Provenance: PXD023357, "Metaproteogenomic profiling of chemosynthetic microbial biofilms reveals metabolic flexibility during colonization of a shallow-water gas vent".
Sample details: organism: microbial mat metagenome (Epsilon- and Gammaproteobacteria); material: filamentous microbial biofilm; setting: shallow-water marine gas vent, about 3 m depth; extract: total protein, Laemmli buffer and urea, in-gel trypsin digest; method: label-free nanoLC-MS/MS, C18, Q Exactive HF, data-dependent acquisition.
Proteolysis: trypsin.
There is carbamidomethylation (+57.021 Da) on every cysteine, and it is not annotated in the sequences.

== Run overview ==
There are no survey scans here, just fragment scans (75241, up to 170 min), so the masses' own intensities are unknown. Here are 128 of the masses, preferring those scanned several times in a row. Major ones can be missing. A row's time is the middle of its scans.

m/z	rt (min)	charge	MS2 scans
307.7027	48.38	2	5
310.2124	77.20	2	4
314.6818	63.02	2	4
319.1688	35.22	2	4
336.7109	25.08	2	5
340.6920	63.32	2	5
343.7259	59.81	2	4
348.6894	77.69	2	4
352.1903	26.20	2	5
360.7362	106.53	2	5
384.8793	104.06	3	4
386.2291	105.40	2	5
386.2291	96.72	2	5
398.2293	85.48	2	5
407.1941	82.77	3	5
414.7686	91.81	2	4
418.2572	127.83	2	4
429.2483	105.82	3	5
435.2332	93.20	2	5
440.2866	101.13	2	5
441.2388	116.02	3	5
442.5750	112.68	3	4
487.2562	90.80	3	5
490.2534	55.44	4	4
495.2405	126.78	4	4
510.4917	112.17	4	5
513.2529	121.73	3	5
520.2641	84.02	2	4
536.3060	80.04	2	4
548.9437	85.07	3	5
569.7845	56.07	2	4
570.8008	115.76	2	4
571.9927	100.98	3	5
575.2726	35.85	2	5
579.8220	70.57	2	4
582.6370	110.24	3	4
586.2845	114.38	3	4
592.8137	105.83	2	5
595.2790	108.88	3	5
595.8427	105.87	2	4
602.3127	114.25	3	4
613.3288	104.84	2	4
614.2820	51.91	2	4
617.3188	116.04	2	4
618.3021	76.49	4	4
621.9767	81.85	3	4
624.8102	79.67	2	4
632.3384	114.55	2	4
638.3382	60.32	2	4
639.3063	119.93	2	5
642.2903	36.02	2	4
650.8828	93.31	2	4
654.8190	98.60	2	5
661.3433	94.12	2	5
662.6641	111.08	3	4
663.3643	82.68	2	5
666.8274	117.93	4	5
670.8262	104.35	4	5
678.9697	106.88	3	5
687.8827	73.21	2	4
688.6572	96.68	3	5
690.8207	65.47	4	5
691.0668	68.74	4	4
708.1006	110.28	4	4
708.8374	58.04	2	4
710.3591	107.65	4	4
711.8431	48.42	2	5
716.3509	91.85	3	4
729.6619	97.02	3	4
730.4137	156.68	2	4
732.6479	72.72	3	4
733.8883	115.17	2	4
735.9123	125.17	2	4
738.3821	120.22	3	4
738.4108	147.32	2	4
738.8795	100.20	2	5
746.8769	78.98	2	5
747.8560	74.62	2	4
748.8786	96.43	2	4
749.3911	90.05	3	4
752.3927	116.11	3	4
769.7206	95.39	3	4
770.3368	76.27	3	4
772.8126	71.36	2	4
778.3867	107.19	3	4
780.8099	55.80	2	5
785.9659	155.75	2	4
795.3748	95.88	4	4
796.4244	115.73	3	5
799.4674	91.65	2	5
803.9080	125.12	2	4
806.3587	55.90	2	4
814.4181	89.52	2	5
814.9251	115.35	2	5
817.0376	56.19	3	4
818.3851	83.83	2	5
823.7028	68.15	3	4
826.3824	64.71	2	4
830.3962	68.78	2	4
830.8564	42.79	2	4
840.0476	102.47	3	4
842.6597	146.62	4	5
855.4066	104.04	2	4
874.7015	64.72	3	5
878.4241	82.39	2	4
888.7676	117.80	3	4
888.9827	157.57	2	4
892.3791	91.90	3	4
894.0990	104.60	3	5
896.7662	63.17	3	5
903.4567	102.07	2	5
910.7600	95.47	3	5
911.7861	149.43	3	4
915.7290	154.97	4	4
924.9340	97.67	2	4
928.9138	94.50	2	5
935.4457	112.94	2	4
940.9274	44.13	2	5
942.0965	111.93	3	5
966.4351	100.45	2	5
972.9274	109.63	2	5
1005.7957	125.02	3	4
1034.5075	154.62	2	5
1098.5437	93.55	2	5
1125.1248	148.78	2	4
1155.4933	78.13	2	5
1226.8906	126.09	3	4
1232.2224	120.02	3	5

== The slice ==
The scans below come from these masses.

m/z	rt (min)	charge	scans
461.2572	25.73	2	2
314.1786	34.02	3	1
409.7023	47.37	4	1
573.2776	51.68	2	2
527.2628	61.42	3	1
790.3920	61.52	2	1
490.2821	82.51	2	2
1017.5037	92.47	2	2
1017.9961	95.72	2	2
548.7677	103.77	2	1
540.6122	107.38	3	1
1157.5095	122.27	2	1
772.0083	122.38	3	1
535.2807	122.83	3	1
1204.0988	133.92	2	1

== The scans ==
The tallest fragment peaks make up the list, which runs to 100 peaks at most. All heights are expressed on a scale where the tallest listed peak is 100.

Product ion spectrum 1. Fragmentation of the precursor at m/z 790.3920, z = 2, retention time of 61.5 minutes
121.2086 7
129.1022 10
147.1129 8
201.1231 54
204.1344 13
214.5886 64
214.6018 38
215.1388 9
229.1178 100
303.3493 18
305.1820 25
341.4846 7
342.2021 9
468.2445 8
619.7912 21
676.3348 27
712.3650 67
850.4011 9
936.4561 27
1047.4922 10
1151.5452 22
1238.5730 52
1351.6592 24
Sequence: VEISSQSHPFYTGK - near certain, 99%
Peak annotations:
ion	m/z
y1-18	129.1022
y1	147.1129
a2	201.1231
y2	204.1344
b2	229.1178
y3	305.1820
b3	342.2021
y4	468.2445
y11^2+	619.7912
y12^2+	676.3348
y6	712.3650
b8-18	850.4011
y8	936.4561
y9-17	1047.4922
y10	1151.5452
y11	1238.5730
y12	1351.6592

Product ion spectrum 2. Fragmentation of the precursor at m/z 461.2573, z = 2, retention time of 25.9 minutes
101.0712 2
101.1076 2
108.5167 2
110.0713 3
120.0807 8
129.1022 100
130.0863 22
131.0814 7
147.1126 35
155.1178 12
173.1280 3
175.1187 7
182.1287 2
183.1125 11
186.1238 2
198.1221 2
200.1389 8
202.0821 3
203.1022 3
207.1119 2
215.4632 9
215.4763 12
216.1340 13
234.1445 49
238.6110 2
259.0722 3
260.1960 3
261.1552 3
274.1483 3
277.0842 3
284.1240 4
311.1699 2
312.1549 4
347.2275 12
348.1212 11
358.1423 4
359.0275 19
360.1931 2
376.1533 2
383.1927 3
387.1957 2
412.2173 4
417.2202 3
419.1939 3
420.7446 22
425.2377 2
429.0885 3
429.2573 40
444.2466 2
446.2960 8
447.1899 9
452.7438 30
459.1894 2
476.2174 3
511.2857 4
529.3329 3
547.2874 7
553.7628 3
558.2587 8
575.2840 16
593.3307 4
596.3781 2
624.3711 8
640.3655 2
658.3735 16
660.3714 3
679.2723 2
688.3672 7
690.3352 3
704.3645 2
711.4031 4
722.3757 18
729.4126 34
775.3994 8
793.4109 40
Sequence: KADLM(+15.99)ISK - likely, 75%
Peak annotations:
ion	m/z
a1	101.1076
y1-18	129.1022
y1-17	130.0863
y1	147.1126
b2-18	182.1287
b2-17	183.1125
b2	200.1389
y2-18	216.1340
y2	234.1445
y3	347.2275
int. DLM(+15.99)	376.1533
precursor-64^2+	429.2573
int. ADLM(+15.99)	447.1899
precursor-17^2+	452.7438
b5-64	511.2857
a5	547.2874
b5-17	558.2587
b5	575.2840
b6-64	624.3711
y6-64	658.3735
a6	660.3714
b6	688.3672
y6-18	704.3645
b7-64	711.4031
y6	722.3757
y7-64	729.4126
b7	775.3994
y7	793.4109

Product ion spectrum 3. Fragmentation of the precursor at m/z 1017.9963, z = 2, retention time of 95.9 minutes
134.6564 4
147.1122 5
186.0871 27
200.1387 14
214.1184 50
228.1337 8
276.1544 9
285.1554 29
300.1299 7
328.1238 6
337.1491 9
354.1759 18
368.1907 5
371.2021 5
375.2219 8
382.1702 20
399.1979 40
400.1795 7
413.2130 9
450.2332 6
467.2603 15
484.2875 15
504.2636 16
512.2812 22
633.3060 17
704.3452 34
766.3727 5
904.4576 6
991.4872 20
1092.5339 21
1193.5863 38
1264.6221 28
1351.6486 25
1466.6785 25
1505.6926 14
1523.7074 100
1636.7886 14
Sequence: VNANIGN(+0.98)SATTSSIAEEVEK - near certain, 99%
Peak annotations:
ion	m/z
y1	147.1122
int. NA	186.0871
int. NI-28	200.1387
b2	214.1184
int. NI	228.1337
y2	276.1544
b3	285.1554
int. NAN	300.1299
a4	371.2021
y3	375.2219
b4-17	382.1702
b4	399.1979
int. NIGN(+0.98)	400.1795
int. NANI	413.2130
a5	484.2875
y4	504.2636
b5	512.2812
y5	633.3060
y6	704.3452
y8	904.4576
y9	991.4872
y10	1092.5339
y11	1193.5863
y12	1264.6221
y13	1351.6486
y14	1466.6785
y15-18	1505.6926
y15	1523.7074
y16	1636.7886

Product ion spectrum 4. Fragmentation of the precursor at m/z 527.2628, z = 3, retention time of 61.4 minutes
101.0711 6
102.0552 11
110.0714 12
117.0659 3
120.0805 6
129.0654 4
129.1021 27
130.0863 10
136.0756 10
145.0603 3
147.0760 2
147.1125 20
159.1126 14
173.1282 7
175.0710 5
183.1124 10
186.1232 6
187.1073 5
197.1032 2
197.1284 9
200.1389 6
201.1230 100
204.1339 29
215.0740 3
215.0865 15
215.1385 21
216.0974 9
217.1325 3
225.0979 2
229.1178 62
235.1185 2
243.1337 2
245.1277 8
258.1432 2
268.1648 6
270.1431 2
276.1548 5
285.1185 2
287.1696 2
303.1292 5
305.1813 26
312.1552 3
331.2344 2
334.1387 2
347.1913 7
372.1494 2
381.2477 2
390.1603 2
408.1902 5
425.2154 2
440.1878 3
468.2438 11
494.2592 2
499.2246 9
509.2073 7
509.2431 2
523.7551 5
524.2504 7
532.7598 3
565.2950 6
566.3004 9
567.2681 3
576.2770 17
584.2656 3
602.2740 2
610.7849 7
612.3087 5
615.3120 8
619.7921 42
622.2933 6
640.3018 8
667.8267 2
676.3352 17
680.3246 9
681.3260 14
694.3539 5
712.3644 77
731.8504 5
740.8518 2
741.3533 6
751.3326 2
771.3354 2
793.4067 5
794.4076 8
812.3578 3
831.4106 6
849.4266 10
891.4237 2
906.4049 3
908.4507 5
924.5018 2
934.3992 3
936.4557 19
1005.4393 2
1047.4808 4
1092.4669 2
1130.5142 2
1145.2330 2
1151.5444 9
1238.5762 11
The same neutral mass as scan 1, at another charge and at about the same time. Recurring here: scan 1's y3, y4, y6, y8, y10, y11, y11^2+ and y12^2+.
Sequence: VEISSQSHPFYTGK - near certain, 99%
Peak annotations:
ion	m/z
Q immonium	101.0711
E immonium	102.0552
H immonium	110.0714
F immonium	120.0805
y1-18	129.1021
y1-17	130.0863
Y immonium	136.0756
int. SS-28	147.0760
y1	147.1125
int. SS	175.0710
y2-18	186.1232
y2-17	187.1073
int. SH-28	197.1032
a2	201.1230
y2	204.1339
int. EI-28	215.1385
int. SQ	216.0974
int. PF-28	217.1325
int. SH	225.0979
b2	229.1178
int. HP	235.1185
int. EI	243.1337
int. PF	245.1277
int. SSQ-18	285.1185
y3-18	287.1696
int. SSQ	303.1292
y3	305.1813
int. SSQS	390.1603
int. PFY	408.1902
y7^2+	425.2154
int. SQSH	440.1878
y4	468.2438
y9-18^2+	523.7551
y9-17^2+	524.2504
y9^2+	532.7598
y10-18^2+	567.2681
y10^2+	576.2770
y11-18^2+	610.7849
y5	615.3120
y11^2+	619.7921
y12-17^2+	667.8267
y12^2+	676.3352
y6-18	694.3539
y6	712.3644
y13-18^2+	731.8504
y13^2+	740.8518
y7-18	831.4106
y7	849.4266
y8	936.4557
y9-17	1047.4808
y10	1151.5444
y11	1238.5762

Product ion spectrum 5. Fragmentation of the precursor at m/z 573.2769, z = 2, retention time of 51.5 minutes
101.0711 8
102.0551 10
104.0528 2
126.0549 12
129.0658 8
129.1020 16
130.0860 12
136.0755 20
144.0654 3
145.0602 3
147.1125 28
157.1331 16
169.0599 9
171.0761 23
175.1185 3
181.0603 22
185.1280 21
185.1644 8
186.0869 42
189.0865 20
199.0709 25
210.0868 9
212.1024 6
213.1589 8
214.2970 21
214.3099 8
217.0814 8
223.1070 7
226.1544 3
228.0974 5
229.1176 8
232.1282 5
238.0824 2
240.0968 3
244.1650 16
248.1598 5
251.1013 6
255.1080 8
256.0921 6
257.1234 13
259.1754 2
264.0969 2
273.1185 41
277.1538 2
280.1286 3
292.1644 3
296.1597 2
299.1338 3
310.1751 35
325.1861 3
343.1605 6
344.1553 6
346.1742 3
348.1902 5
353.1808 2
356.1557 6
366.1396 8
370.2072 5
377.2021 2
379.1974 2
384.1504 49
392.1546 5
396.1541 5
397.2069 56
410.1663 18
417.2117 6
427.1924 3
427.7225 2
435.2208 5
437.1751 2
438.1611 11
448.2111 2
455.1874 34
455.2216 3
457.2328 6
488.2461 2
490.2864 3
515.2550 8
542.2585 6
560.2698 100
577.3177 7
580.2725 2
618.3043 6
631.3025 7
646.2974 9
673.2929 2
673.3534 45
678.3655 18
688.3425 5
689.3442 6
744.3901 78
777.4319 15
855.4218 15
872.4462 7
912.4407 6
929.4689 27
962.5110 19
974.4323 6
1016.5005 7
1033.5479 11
Sequence: ESGQAIYSYK - near certain, 99%
Peak annotations:
ion	m/z
Q immonium	101.0711
a1	102.0551
y1-18	129.1020
y1-17	130.0860
Y immonium	136.0755
int. SG	145.0602
y1	147.1125
int. AI-28	157.1331
int. AI	185.1280
int. GQ	186.0869
a2	189.0865
b2-18	199.0709
b2	217.0814
int. YS-28	223.1070
int. YS	251.1013
int. SGQ-18	255.1080
b3-18	256.0921
int. GQA	257.1234
int. SGQ	273.1185
int. IY	277.1538
y2-18	292.1644
y2	310.1751
int. SGQA	344.1553
int. AIY	348.1902
int. GQAI	370.2072
y3-18	379.1974
b4-18	384.1504
y3	397.2069
y7-18^2+	427.7225
int. AIYS	435.2208
b5-18	455.1874
y4-18	542.2585
y4	560.2698
y5	673.3534
y6	744.3901
y7-17	855.4218
y7	872.4462
y8-17	912.4407
y8	929.4689
y9	1016.5005

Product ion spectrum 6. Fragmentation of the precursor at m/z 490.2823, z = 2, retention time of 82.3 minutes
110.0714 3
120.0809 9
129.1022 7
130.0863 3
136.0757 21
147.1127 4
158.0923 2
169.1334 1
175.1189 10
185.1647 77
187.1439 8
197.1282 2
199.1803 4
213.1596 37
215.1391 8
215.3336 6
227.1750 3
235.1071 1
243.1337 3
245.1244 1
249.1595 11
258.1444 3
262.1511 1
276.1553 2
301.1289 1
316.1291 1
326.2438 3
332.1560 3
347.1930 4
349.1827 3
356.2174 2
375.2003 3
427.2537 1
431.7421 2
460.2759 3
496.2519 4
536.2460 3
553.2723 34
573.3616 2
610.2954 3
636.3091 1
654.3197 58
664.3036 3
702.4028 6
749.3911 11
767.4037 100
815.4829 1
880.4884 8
Sequence: VILTGFSSR - near certain, 99%
Peak annotations:
ion	m/z
F immonium	120.0809
y1-17	158.0923
y1	175.1189
a2	185.1647
int. LT-28	187.1439
int. LT-18	197.1282
int. IL-28	199.1803
b2	213.1596
int. LT	215.1391
int. IL	227.1750
int. FS	235.1071
y2-17	245.1244
y2	262.1511
b3	326.2438
y3-17	332.1560
y3	349.1827
y7-18^2+	375.2003
y8-18^2+	431.7421
y4	496.2519
y5-17	536.2460
y5	553.2723
y6-18	636.3091
y6	654.3197
y7-18	749.3911
y7	767.4037
y8	880.4884

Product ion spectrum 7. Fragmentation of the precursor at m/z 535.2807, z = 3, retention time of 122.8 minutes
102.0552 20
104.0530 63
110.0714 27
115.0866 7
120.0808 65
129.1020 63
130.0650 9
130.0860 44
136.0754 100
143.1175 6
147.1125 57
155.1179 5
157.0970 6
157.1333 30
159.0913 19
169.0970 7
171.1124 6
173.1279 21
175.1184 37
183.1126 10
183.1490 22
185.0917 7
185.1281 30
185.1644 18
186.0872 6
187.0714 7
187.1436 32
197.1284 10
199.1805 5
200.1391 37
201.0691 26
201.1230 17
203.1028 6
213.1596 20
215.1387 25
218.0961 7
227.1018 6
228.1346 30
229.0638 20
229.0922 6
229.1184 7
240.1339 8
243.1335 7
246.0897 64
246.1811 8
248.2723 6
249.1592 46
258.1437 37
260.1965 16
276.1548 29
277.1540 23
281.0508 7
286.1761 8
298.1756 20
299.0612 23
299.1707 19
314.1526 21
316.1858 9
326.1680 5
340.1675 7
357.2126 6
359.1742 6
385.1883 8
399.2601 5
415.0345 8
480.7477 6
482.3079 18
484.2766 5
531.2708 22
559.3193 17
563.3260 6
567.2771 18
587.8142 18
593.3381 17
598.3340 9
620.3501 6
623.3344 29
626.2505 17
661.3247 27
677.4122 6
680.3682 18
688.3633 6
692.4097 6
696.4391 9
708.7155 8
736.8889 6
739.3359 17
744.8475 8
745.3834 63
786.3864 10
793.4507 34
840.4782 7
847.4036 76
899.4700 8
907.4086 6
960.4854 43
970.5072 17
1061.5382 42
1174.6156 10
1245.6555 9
Sequence: MNIALTIWNRDEK - near certain, 99%
Peak annotations:
ion	m/z
E immonium	102.0552
M immonium	104.0530
y1-18	129.1020
y1-17	130.0860
y1	147.1125
W immonium	159.0913
a2	218.0961
b2-17	229.0638
b2	246.0897
y2-18	258.1437
y2	276.1548
int. ALT	286.1761
int. NIA	299.1707
b3	359.1742
int. IALT	399.2601
y7^2+	480.7477
y8^2+	531.2708
y9^2+	587.8142
y10^2+	623.3344
y5	661.3247
y12^2+	736.8889
y6	847.4036
y7	960.4854
y8	1061.5382
y9	1174.6156
y10	1245.6555

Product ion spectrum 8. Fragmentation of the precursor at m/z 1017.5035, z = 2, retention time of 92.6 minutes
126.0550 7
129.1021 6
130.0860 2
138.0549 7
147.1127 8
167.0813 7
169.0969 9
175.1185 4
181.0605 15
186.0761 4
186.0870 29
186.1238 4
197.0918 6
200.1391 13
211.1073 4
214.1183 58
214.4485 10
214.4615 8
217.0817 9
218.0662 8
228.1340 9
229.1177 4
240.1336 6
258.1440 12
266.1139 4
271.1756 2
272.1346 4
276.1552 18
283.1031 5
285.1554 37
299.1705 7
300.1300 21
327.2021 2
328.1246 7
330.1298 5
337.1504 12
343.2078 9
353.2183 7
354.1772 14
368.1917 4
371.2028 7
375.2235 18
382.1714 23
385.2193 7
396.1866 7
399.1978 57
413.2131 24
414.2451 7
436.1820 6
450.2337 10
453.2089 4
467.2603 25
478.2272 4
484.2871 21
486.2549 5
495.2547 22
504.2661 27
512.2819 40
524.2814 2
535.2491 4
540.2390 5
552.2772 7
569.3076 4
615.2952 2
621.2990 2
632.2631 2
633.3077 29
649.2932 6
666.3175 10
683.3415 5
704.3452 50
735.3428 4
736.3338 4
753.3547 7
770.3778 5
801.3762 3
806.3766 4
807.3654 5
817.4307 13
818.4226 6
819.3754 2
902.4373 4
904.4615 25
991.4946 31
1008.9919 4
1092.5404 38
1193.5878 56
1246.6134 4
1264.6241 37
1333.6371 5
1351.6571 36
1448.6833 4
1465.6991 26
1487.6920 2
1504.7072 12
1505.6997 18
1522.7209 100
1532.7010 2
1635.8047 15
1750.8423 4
Compared with scan 3, the neutral mass is about 0.99 Da lighter. Recurring here: that scan's y5, y6, y8, y9, y10, y11, y12 and y13. Shifted by that mass: that scan's y14 to 1465.6991, y15 to 1522.7209, y16 to 1635.8047.
Sequence: VNANIGNSATTSSIAEEVEK - near certain, 99%
Peak annotations:
ion	m/z
y1-18	129.1021
y1-17	130.0860
y1	147.1127
int. NA	186.0870
a2	186.1238
b2-17	197.0918
int. NI-28	200.1391
int. EV-18	211.1073
b2	214.1183
int. NI	228.1340
int. EV	229.1177
y2-18	258.1440
y2	276.1552
b3	285.1554
int. ANI	299.1705
int. NAN	300.1300
int. AEE	330.1298
a4	371.2028
y3	375.2235
b4-17	382.1714
b4	399.1978
int. NANI	413.2131
a5	484.2871
y4-18	486.2549
b5-17	495.2547
y4	504.2661
b5	512.2819
b6-17	552.2772
b6	569.3076
y5-18	615.2952
y5	633.3077
b7-17	666.3175
b7	683.3415
y6	704.3452
b8-17	753.3547
b8	770.3778
y7	817.4307
y18-17^2+	902.4373
y8	904.4615
y9	991.4946
precursor-17^2+	1008.9919
y10	1092.5404
y11	1193.5878
y12-18	1246.6134
y12	1264.6241
y13-18	1333.6371
y13	1351.6571
y14-17	1448.6833
y14	1465.6991
y15-18	1504.7072
y15-17	1505.6997
y15	1522.7209
y16	1635.8047

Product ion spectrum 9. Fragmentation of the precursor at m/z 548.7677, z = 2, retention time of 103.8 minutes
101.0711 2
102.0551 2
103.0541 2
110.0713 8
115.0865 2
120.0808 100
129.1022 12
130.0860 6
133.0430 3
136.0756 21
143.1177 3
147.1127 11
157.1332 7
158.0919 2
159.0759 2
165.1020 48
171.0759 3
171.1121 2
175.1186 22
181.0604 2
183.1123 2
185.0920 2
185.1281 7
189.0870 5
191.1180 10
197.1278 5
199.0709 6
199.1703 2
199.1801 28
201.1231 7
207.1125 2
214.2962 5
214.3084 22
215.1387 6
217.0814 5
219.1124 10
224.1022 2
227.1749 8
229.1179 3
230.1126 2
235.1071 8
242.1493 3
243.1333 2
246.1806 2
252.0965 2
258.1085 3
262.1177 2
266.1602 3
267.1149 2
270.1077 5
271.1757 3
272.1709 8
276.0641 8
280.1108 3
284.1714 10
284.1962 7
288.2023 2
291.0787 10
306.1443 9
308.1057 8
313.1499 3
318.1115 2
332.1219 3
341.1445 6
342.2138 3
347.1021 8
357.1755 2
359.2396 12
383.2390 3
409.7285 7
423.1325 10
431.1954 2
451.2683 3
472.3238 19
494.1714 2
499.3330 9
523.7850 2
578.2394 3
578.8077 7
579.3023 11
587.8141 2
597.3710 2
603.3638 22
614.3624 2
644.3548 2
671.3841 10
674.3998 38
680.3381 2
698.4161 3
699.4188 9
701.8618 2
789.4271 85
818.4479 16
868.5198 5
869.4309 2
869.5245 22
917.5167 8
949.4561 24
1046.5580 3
Sequence: FCDAMIAIR - toss-up, 50%; FCDAMLAIR - toss-up, 50%
Mass alone cannot separate the I and L versions.
Peak annotations for the first candidate:
ion	m/z
F immonium	120.0808
C(cam) immonium	133.0430
int. IA-28	157.1332
y1-17	158.0919
y1	175.1186
int. IA	185.1281
y2-17	271.1757
int. CD	276.0641
a2	280.1108
y2	288.2023
b2	308.1057
int. DAM	318.1115
y3-17	342.2138
int. CDA	347.1021
y3	359.2396
b3	423.1325
int. DAMI	431.1954
y4	472.3238
b4	494.1714
y5	603.3638
y6	674.3998
y7	789.4271
y8	949.4561

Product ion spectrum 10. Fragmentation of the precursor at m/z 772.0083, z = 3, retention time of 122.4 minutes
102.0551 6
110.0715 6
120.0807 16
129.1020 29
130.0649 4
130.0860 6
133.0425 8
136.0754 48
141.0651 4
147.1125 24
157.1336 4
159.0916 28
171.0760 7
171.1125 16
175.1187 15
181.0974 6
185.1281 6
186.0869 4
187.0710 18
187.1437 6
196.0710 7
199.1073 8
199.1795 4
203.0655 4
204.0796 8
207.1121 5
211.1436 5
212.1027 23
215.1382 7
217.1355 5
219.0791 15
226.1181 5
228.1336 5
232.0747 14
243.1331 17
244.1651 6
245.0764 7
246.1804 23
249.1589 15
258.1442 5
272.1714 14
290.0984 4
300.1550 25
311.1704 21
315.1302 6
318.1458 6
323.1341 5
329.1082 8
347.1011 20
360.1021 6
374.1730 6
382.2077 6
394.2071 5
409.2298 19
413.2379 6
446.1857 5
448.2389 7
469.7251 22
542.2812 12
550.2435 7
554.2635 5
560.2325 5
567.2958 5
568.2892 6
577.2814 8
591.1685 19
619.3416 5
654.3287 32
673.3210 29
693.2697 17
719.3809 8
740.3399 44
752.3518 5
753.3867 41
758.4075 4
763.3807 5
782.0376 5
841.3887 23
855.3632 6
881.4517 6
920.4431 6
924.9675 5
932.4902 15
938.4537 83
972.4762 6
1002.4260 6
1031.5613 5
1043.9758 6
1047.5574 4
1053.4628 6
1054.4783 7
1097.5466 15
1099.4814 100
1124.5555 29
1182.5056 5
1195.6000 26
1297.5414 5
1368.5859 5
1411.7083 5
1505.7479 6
Sequence: LGELEMICADEDPTYESDVK - near certain, 99%
Peak annotations:
ion	m/z
E immonium	102.0551
y1-18	129.1020
y1-17	130.0860
C(cam) immonium	133.0425
Y immonium	136.0754
y1	147.1125
b2	171.1125
y2	246.1804
b3	300.1550
int. CAD	347.1011
int. DED	360.1021
int. LEM	374.1730
b4	413.2379
y4	448.2389
y8^2+	469.7251
b5	542.2812
y5	577.2814
b6	673.3210
int. PTYESD	693.2697
y6	740.3399
y7	841.3887
y9	1053.4628
y10	1182.5056
y11	1297.5414
y12	1368.5859

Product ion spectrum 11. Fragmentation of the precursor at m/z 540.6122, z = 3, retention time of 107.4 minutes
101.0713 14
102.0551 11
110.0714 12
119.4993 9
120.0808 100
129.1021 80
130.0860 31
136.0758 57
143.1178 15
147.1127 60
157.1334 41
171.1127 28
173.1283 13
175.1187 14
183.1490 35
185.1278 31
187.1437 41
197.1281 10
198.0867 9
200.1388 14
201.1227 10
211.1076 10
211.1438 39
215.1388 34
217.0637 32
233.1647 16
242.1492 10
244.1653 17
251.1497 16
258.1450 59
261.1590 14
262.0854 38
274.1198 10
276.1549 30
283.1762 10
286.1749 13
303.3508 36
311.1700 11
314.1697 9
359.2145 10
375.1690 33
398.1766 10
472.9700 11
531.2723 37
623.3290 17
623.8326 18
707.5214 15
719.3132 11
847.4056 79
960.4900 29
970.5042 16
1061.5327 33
Relative to scan 7, the neutral mass is about 15.99 Da heavier. Recurring here: scan 7's y1, y2, y6, y7, y8, y8^2+ and y10^2+. Shifted by that mass: that scan's b2 to 262.0854, b3 to 375.1690.
Sequence: M(+15.99)NIALTIWNRDEK - near certain, 99%
Peak annotations:
ion	m/z
E immonium	102.0551
y1-18	129.1021
y1-17	130.0860
y1	147.1127
b2-64	198.0867
y2-18	258.1450
b2	262.0854
y2	276.1549
int. ALT	286.1749
b3-64	311.1700
b3	375.1690
y8^2+	531.2723
y10^2+	623.3290
y10^2+ iso1	623.8326
y6	847.4056
y7	960.4900
y8	1061.5327

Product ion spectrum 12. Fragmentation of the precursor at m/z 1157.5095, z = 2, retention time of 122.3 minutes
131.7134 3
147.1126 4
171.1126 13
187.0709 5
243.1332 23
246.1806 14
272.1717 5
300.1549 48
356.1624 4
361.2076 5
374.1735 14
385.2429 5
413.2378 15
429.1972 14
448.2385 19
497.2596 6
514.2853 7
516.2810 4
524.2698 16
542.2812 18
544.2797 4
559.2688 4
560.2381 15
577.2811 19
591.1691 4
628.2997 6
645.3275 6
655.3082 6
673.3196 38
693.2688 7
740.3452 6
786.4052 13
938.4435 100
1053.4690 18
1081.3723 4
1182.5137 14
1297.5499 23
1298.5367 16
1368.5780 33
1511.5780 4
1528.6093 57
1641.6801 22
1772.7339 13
The same neutral mass as scan 10, in a different charge state and at about the same time. Shared peaks include that scan's y2, y4, y5, y6, y9, y10, y11 and y12.
Sequence: LGELEMICADEDPTYESDVK - near certain, 99%
Peak annotations:
ion	m/z
y1	147.1126
b2	171.1126
int. GE	187.0709
int. EL	243.1332
y2	246.1806
b3	300.1549
int. LEM-18	356.1624
y3	361.2076
int. LEM	374.1735
a4	385.2429
b4	413.2378
int. GELE	429.1972
y4	448.2385
a5	514.2853
b5-18	524.2698
b5	542.2812
y5-18	559.2688
y5	577.2811
a6	645.3275
b6-18	655.3082
b6	673.3196
int. PTYESD	693.2688
y6	740.3452
b7	786.4052
y8	938.4435
y9	1053.4690
y10	1182.5137
y11	1297.5499
y12	1368.5780
y13-17	1511.5780
y13	1528.6093
y14	1641.6801
y15	1772.7339

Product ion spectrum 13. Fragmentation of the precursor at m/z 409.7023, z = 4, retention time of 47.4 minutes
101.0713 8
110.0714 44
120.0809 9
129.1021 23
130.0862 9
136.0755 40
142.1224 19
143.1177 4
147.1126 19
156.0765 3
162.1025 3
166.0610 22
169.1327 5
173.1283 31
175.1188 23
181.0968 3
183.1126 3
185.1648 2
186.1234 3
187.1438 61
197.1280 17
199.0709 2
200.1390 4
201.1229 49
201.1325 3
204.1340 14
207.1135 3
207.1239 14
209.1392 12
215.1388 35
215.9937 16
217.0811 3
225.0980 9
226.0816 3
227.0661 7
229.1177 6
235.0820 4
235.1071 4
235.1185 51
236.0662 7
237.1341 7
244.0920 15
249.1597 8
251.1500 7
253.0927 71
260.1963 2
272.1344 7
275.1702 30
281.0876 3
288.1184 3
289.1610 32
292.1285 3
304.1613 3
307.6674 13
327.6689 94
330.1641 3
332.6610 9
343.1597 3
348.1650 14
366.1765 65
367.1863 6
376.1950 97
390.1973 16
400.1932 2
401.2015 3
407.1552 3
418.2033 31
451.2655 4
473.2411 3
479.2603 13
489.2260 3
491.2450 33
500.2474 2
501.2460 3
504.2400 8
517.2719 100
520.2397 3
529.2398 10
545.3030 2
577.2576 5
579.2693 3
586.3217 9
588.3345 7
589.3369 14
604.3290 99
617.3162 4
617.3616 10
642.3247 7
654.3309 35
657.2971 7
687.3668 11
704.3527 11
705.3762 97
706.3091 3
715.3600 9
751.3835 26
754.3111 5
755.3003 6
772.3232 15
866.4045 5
Sequence: IDHLYQDPHVENR - near certain, 99%
Peak annotations:
ion	m/z
Q immonium	101.0713
H immonium	110.0714
Y immonium	136.0755
y1	175.1188
a2	201.1229
int. PH-28	207.1239
int. HV-28	209.1392
int. DH-28	225.0980
b2	229.1177
int. PH	235.1185
int. HV	237.1341
int. QD	244.0920
int. HL	251.1500
int. DH	253.0927
y2-17	272.1344
y2	289.1610
int. YQ	292.1285
y5^2+	327.6689
int. VEN	343.1597
b3-18	348.1650
b3	366.1765
y6-18^2+	367.1863
y6^2+	376.1950
y3-18	400.1932
int. YQD	407.1552
y3	418.2033
a4	451.2655
b4	479.2603
y8-17^2+	489.2260
y4-17	500.2474
y4	517.2719
int. LYQD	520.2397
int. DHLY	529.2398
y9^2+	579.2693
b5	642.3247
y5	654.3309
y6	751.3835
y7	866.4045

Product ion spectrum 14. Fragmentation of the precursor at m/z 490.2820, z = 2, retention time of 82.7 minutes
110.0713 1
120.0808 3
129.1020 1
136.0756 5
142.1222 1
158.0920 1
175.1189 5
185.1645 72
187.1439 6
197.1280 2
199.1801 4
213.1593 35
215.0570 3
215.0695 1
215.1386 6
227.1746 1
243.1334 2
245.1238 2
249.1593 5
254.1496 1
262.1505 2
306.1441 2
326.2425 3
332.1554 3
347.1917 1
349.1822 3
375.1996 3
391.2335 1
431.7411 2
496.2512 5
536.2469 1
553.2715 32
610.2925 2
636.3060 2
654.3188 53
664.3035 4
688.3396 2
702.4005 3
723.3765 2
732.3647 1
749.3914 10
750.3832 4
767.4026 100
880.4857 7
The same precursor as scan 6 and at about the same time. Shared peaks include that scan's y1, y2, y3, y4, y5, y6, y7 and y8.
Sequence: VILTGFSSR - near certain, 99%
Peak annotations:
ion	m/z
F immonium	120.0808
y1-17	158.0920
y1	175.1189
a2	185.1645
int. LT-28	187.1439
int. LT-18	197.1280
int. IL-28	199.1801
b2	213.1593
int. LT	215.1386
int. IL	227.1746
y2-17	245.1238
y2	262.1505
int. TGF	306.1441
b3	326.2425
y3-17	332.1554
y3	349.1822
y7-18^2+	375.1996
y8-18^2+	431.7411
y4	496.2512
y5-17	536.2469
y5	553.2715
y6-18	636.3060
y6	654.3188
y7-18	749.3914
y7-17	750.3832
y7	767.4026
y8	880.4857

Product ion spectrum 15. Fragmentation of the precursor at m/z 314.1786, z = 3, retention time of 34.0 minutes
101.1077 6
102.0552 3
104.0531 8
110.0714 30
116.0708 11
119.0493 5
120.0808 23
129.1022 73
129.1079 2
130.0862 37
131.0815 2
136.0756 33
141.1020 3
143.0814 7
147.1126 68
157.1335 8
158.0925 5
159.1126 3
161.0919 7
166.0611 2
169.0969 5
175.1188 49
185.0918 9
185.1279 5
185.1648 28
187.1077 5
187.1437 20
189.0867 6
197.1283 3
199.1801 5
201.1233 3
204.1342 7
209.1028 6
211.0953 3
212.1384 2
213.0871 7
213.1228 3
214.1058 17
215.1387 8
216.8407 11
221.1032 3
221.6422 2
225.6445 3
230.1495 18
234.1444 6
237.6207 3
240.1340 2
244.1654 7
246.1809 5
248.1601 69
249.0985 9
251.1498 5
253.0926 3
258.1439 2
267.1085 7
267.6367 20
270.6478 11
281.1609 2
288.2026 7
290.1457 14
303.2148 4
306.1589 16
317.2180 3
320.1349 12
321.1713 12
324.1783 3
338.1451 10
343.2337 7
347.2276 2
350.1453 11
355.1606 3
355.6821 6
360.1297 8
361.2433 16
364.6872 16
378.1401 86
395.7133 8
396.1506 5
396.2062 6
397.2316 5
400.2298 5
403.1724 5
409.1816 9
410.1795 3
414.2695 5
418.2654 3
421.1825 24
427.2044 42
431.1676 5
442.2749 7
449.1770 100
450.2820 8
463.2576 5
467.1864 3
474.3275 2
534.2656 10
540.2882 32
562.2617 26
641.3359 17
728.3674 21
Sequence: LVSTIHDR - near certain, 99%
Peak annotations:
ion	m/z
H immonium	110.0714
y1-17	158.0925
y1	175.1188
a2	185.1648
y3^2+	214.1058
y4^2+	270.6478
y2	290.1457
y5^2+	321.1713
y6-18^2+	355.6821
y6^2+	364.6872
y3-17	410.1795
y3	427.2044
y4	540.2882
y5	641.3359
y6	728.3674

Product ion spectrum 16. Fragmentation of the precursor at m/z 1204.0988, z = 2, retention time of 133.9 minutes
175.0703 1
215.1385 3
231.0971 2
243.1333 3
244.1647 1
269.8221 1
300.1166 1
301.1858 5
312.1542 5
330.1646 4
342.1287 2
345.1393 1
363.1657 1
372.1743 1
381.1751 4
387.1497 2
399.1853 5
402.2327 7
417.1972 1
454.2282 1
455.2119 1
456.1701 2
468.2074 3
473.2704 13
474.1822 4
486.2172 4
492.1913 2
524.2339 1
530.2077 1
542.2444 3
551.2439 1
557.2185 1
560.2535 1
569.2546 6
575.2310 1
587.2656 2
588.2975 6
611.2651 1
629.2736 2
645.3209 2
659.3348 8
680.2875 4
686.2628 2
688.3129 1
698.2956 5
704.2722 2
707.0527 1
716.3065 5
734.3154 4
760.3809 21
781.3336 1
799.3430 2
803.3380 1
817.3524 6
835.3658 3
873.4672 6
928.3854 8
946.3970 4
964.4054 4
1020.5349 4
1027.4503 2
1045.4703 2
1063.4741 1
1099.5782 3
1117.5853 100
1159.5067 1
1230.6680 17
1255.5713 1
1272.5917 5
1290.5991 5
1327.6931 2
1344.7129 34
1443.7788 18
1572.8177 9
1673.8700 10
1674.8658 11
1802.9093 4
Sequence: ELSSSTETEINLPFITADASGPK - very likely, 90%
Peak annotations:
ion	m/z
a2	215.1385
b2	243.1333
y2	244.1647
y3	301.1858
b3-18	312.1542
b3	330.1646
int. ADAS	345.1393
b4-18	399.1853
b4	417.1972
b5-18	486.2172
b6-18	587.2656
y7	645.3209
b7-18	716.3065
b7	734.3154
b8-18	817.3524
b8	835.3658
b9-18	946.3970
b9	964.4054
y14	1443.7788
y15	1572.8177
y16	1673.8700
y16 iso1	1674.8658
y17	1802.9093

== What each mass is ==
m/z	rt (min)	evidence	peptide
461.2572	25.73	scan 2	KADLM(+15.99)ISK (uncertain)
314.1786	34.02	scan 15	LVSTIHDR
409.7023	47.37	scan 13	IDHLYQDPHVENR
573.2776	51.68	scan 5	ESGQAIYSYK
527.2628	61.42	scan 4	VEISSQSHPFYTGK
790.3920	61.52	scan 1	VEISSQSHPFYTGK
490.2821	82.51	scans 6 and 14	VILTGFSSR
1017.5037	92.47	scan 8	VNANIGNSATTSSIAEEVEK
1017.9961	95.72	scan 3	VNANIGN(+0.98)SATTSSIAEEVEK
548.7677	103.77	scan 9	FCDAMIAIR (I or L uncertain)
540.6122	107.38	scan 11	M(+15.99)NIALTIWNRDEK
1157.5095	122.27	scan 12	LGELEMICADEDPTYESDVK
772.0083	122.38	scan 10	LGELEMICADEDPTYESDVK
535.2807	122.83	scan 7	MNIALTIWNRDEK
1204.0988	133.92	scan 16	ELSSSTETEINLPFITADASGPK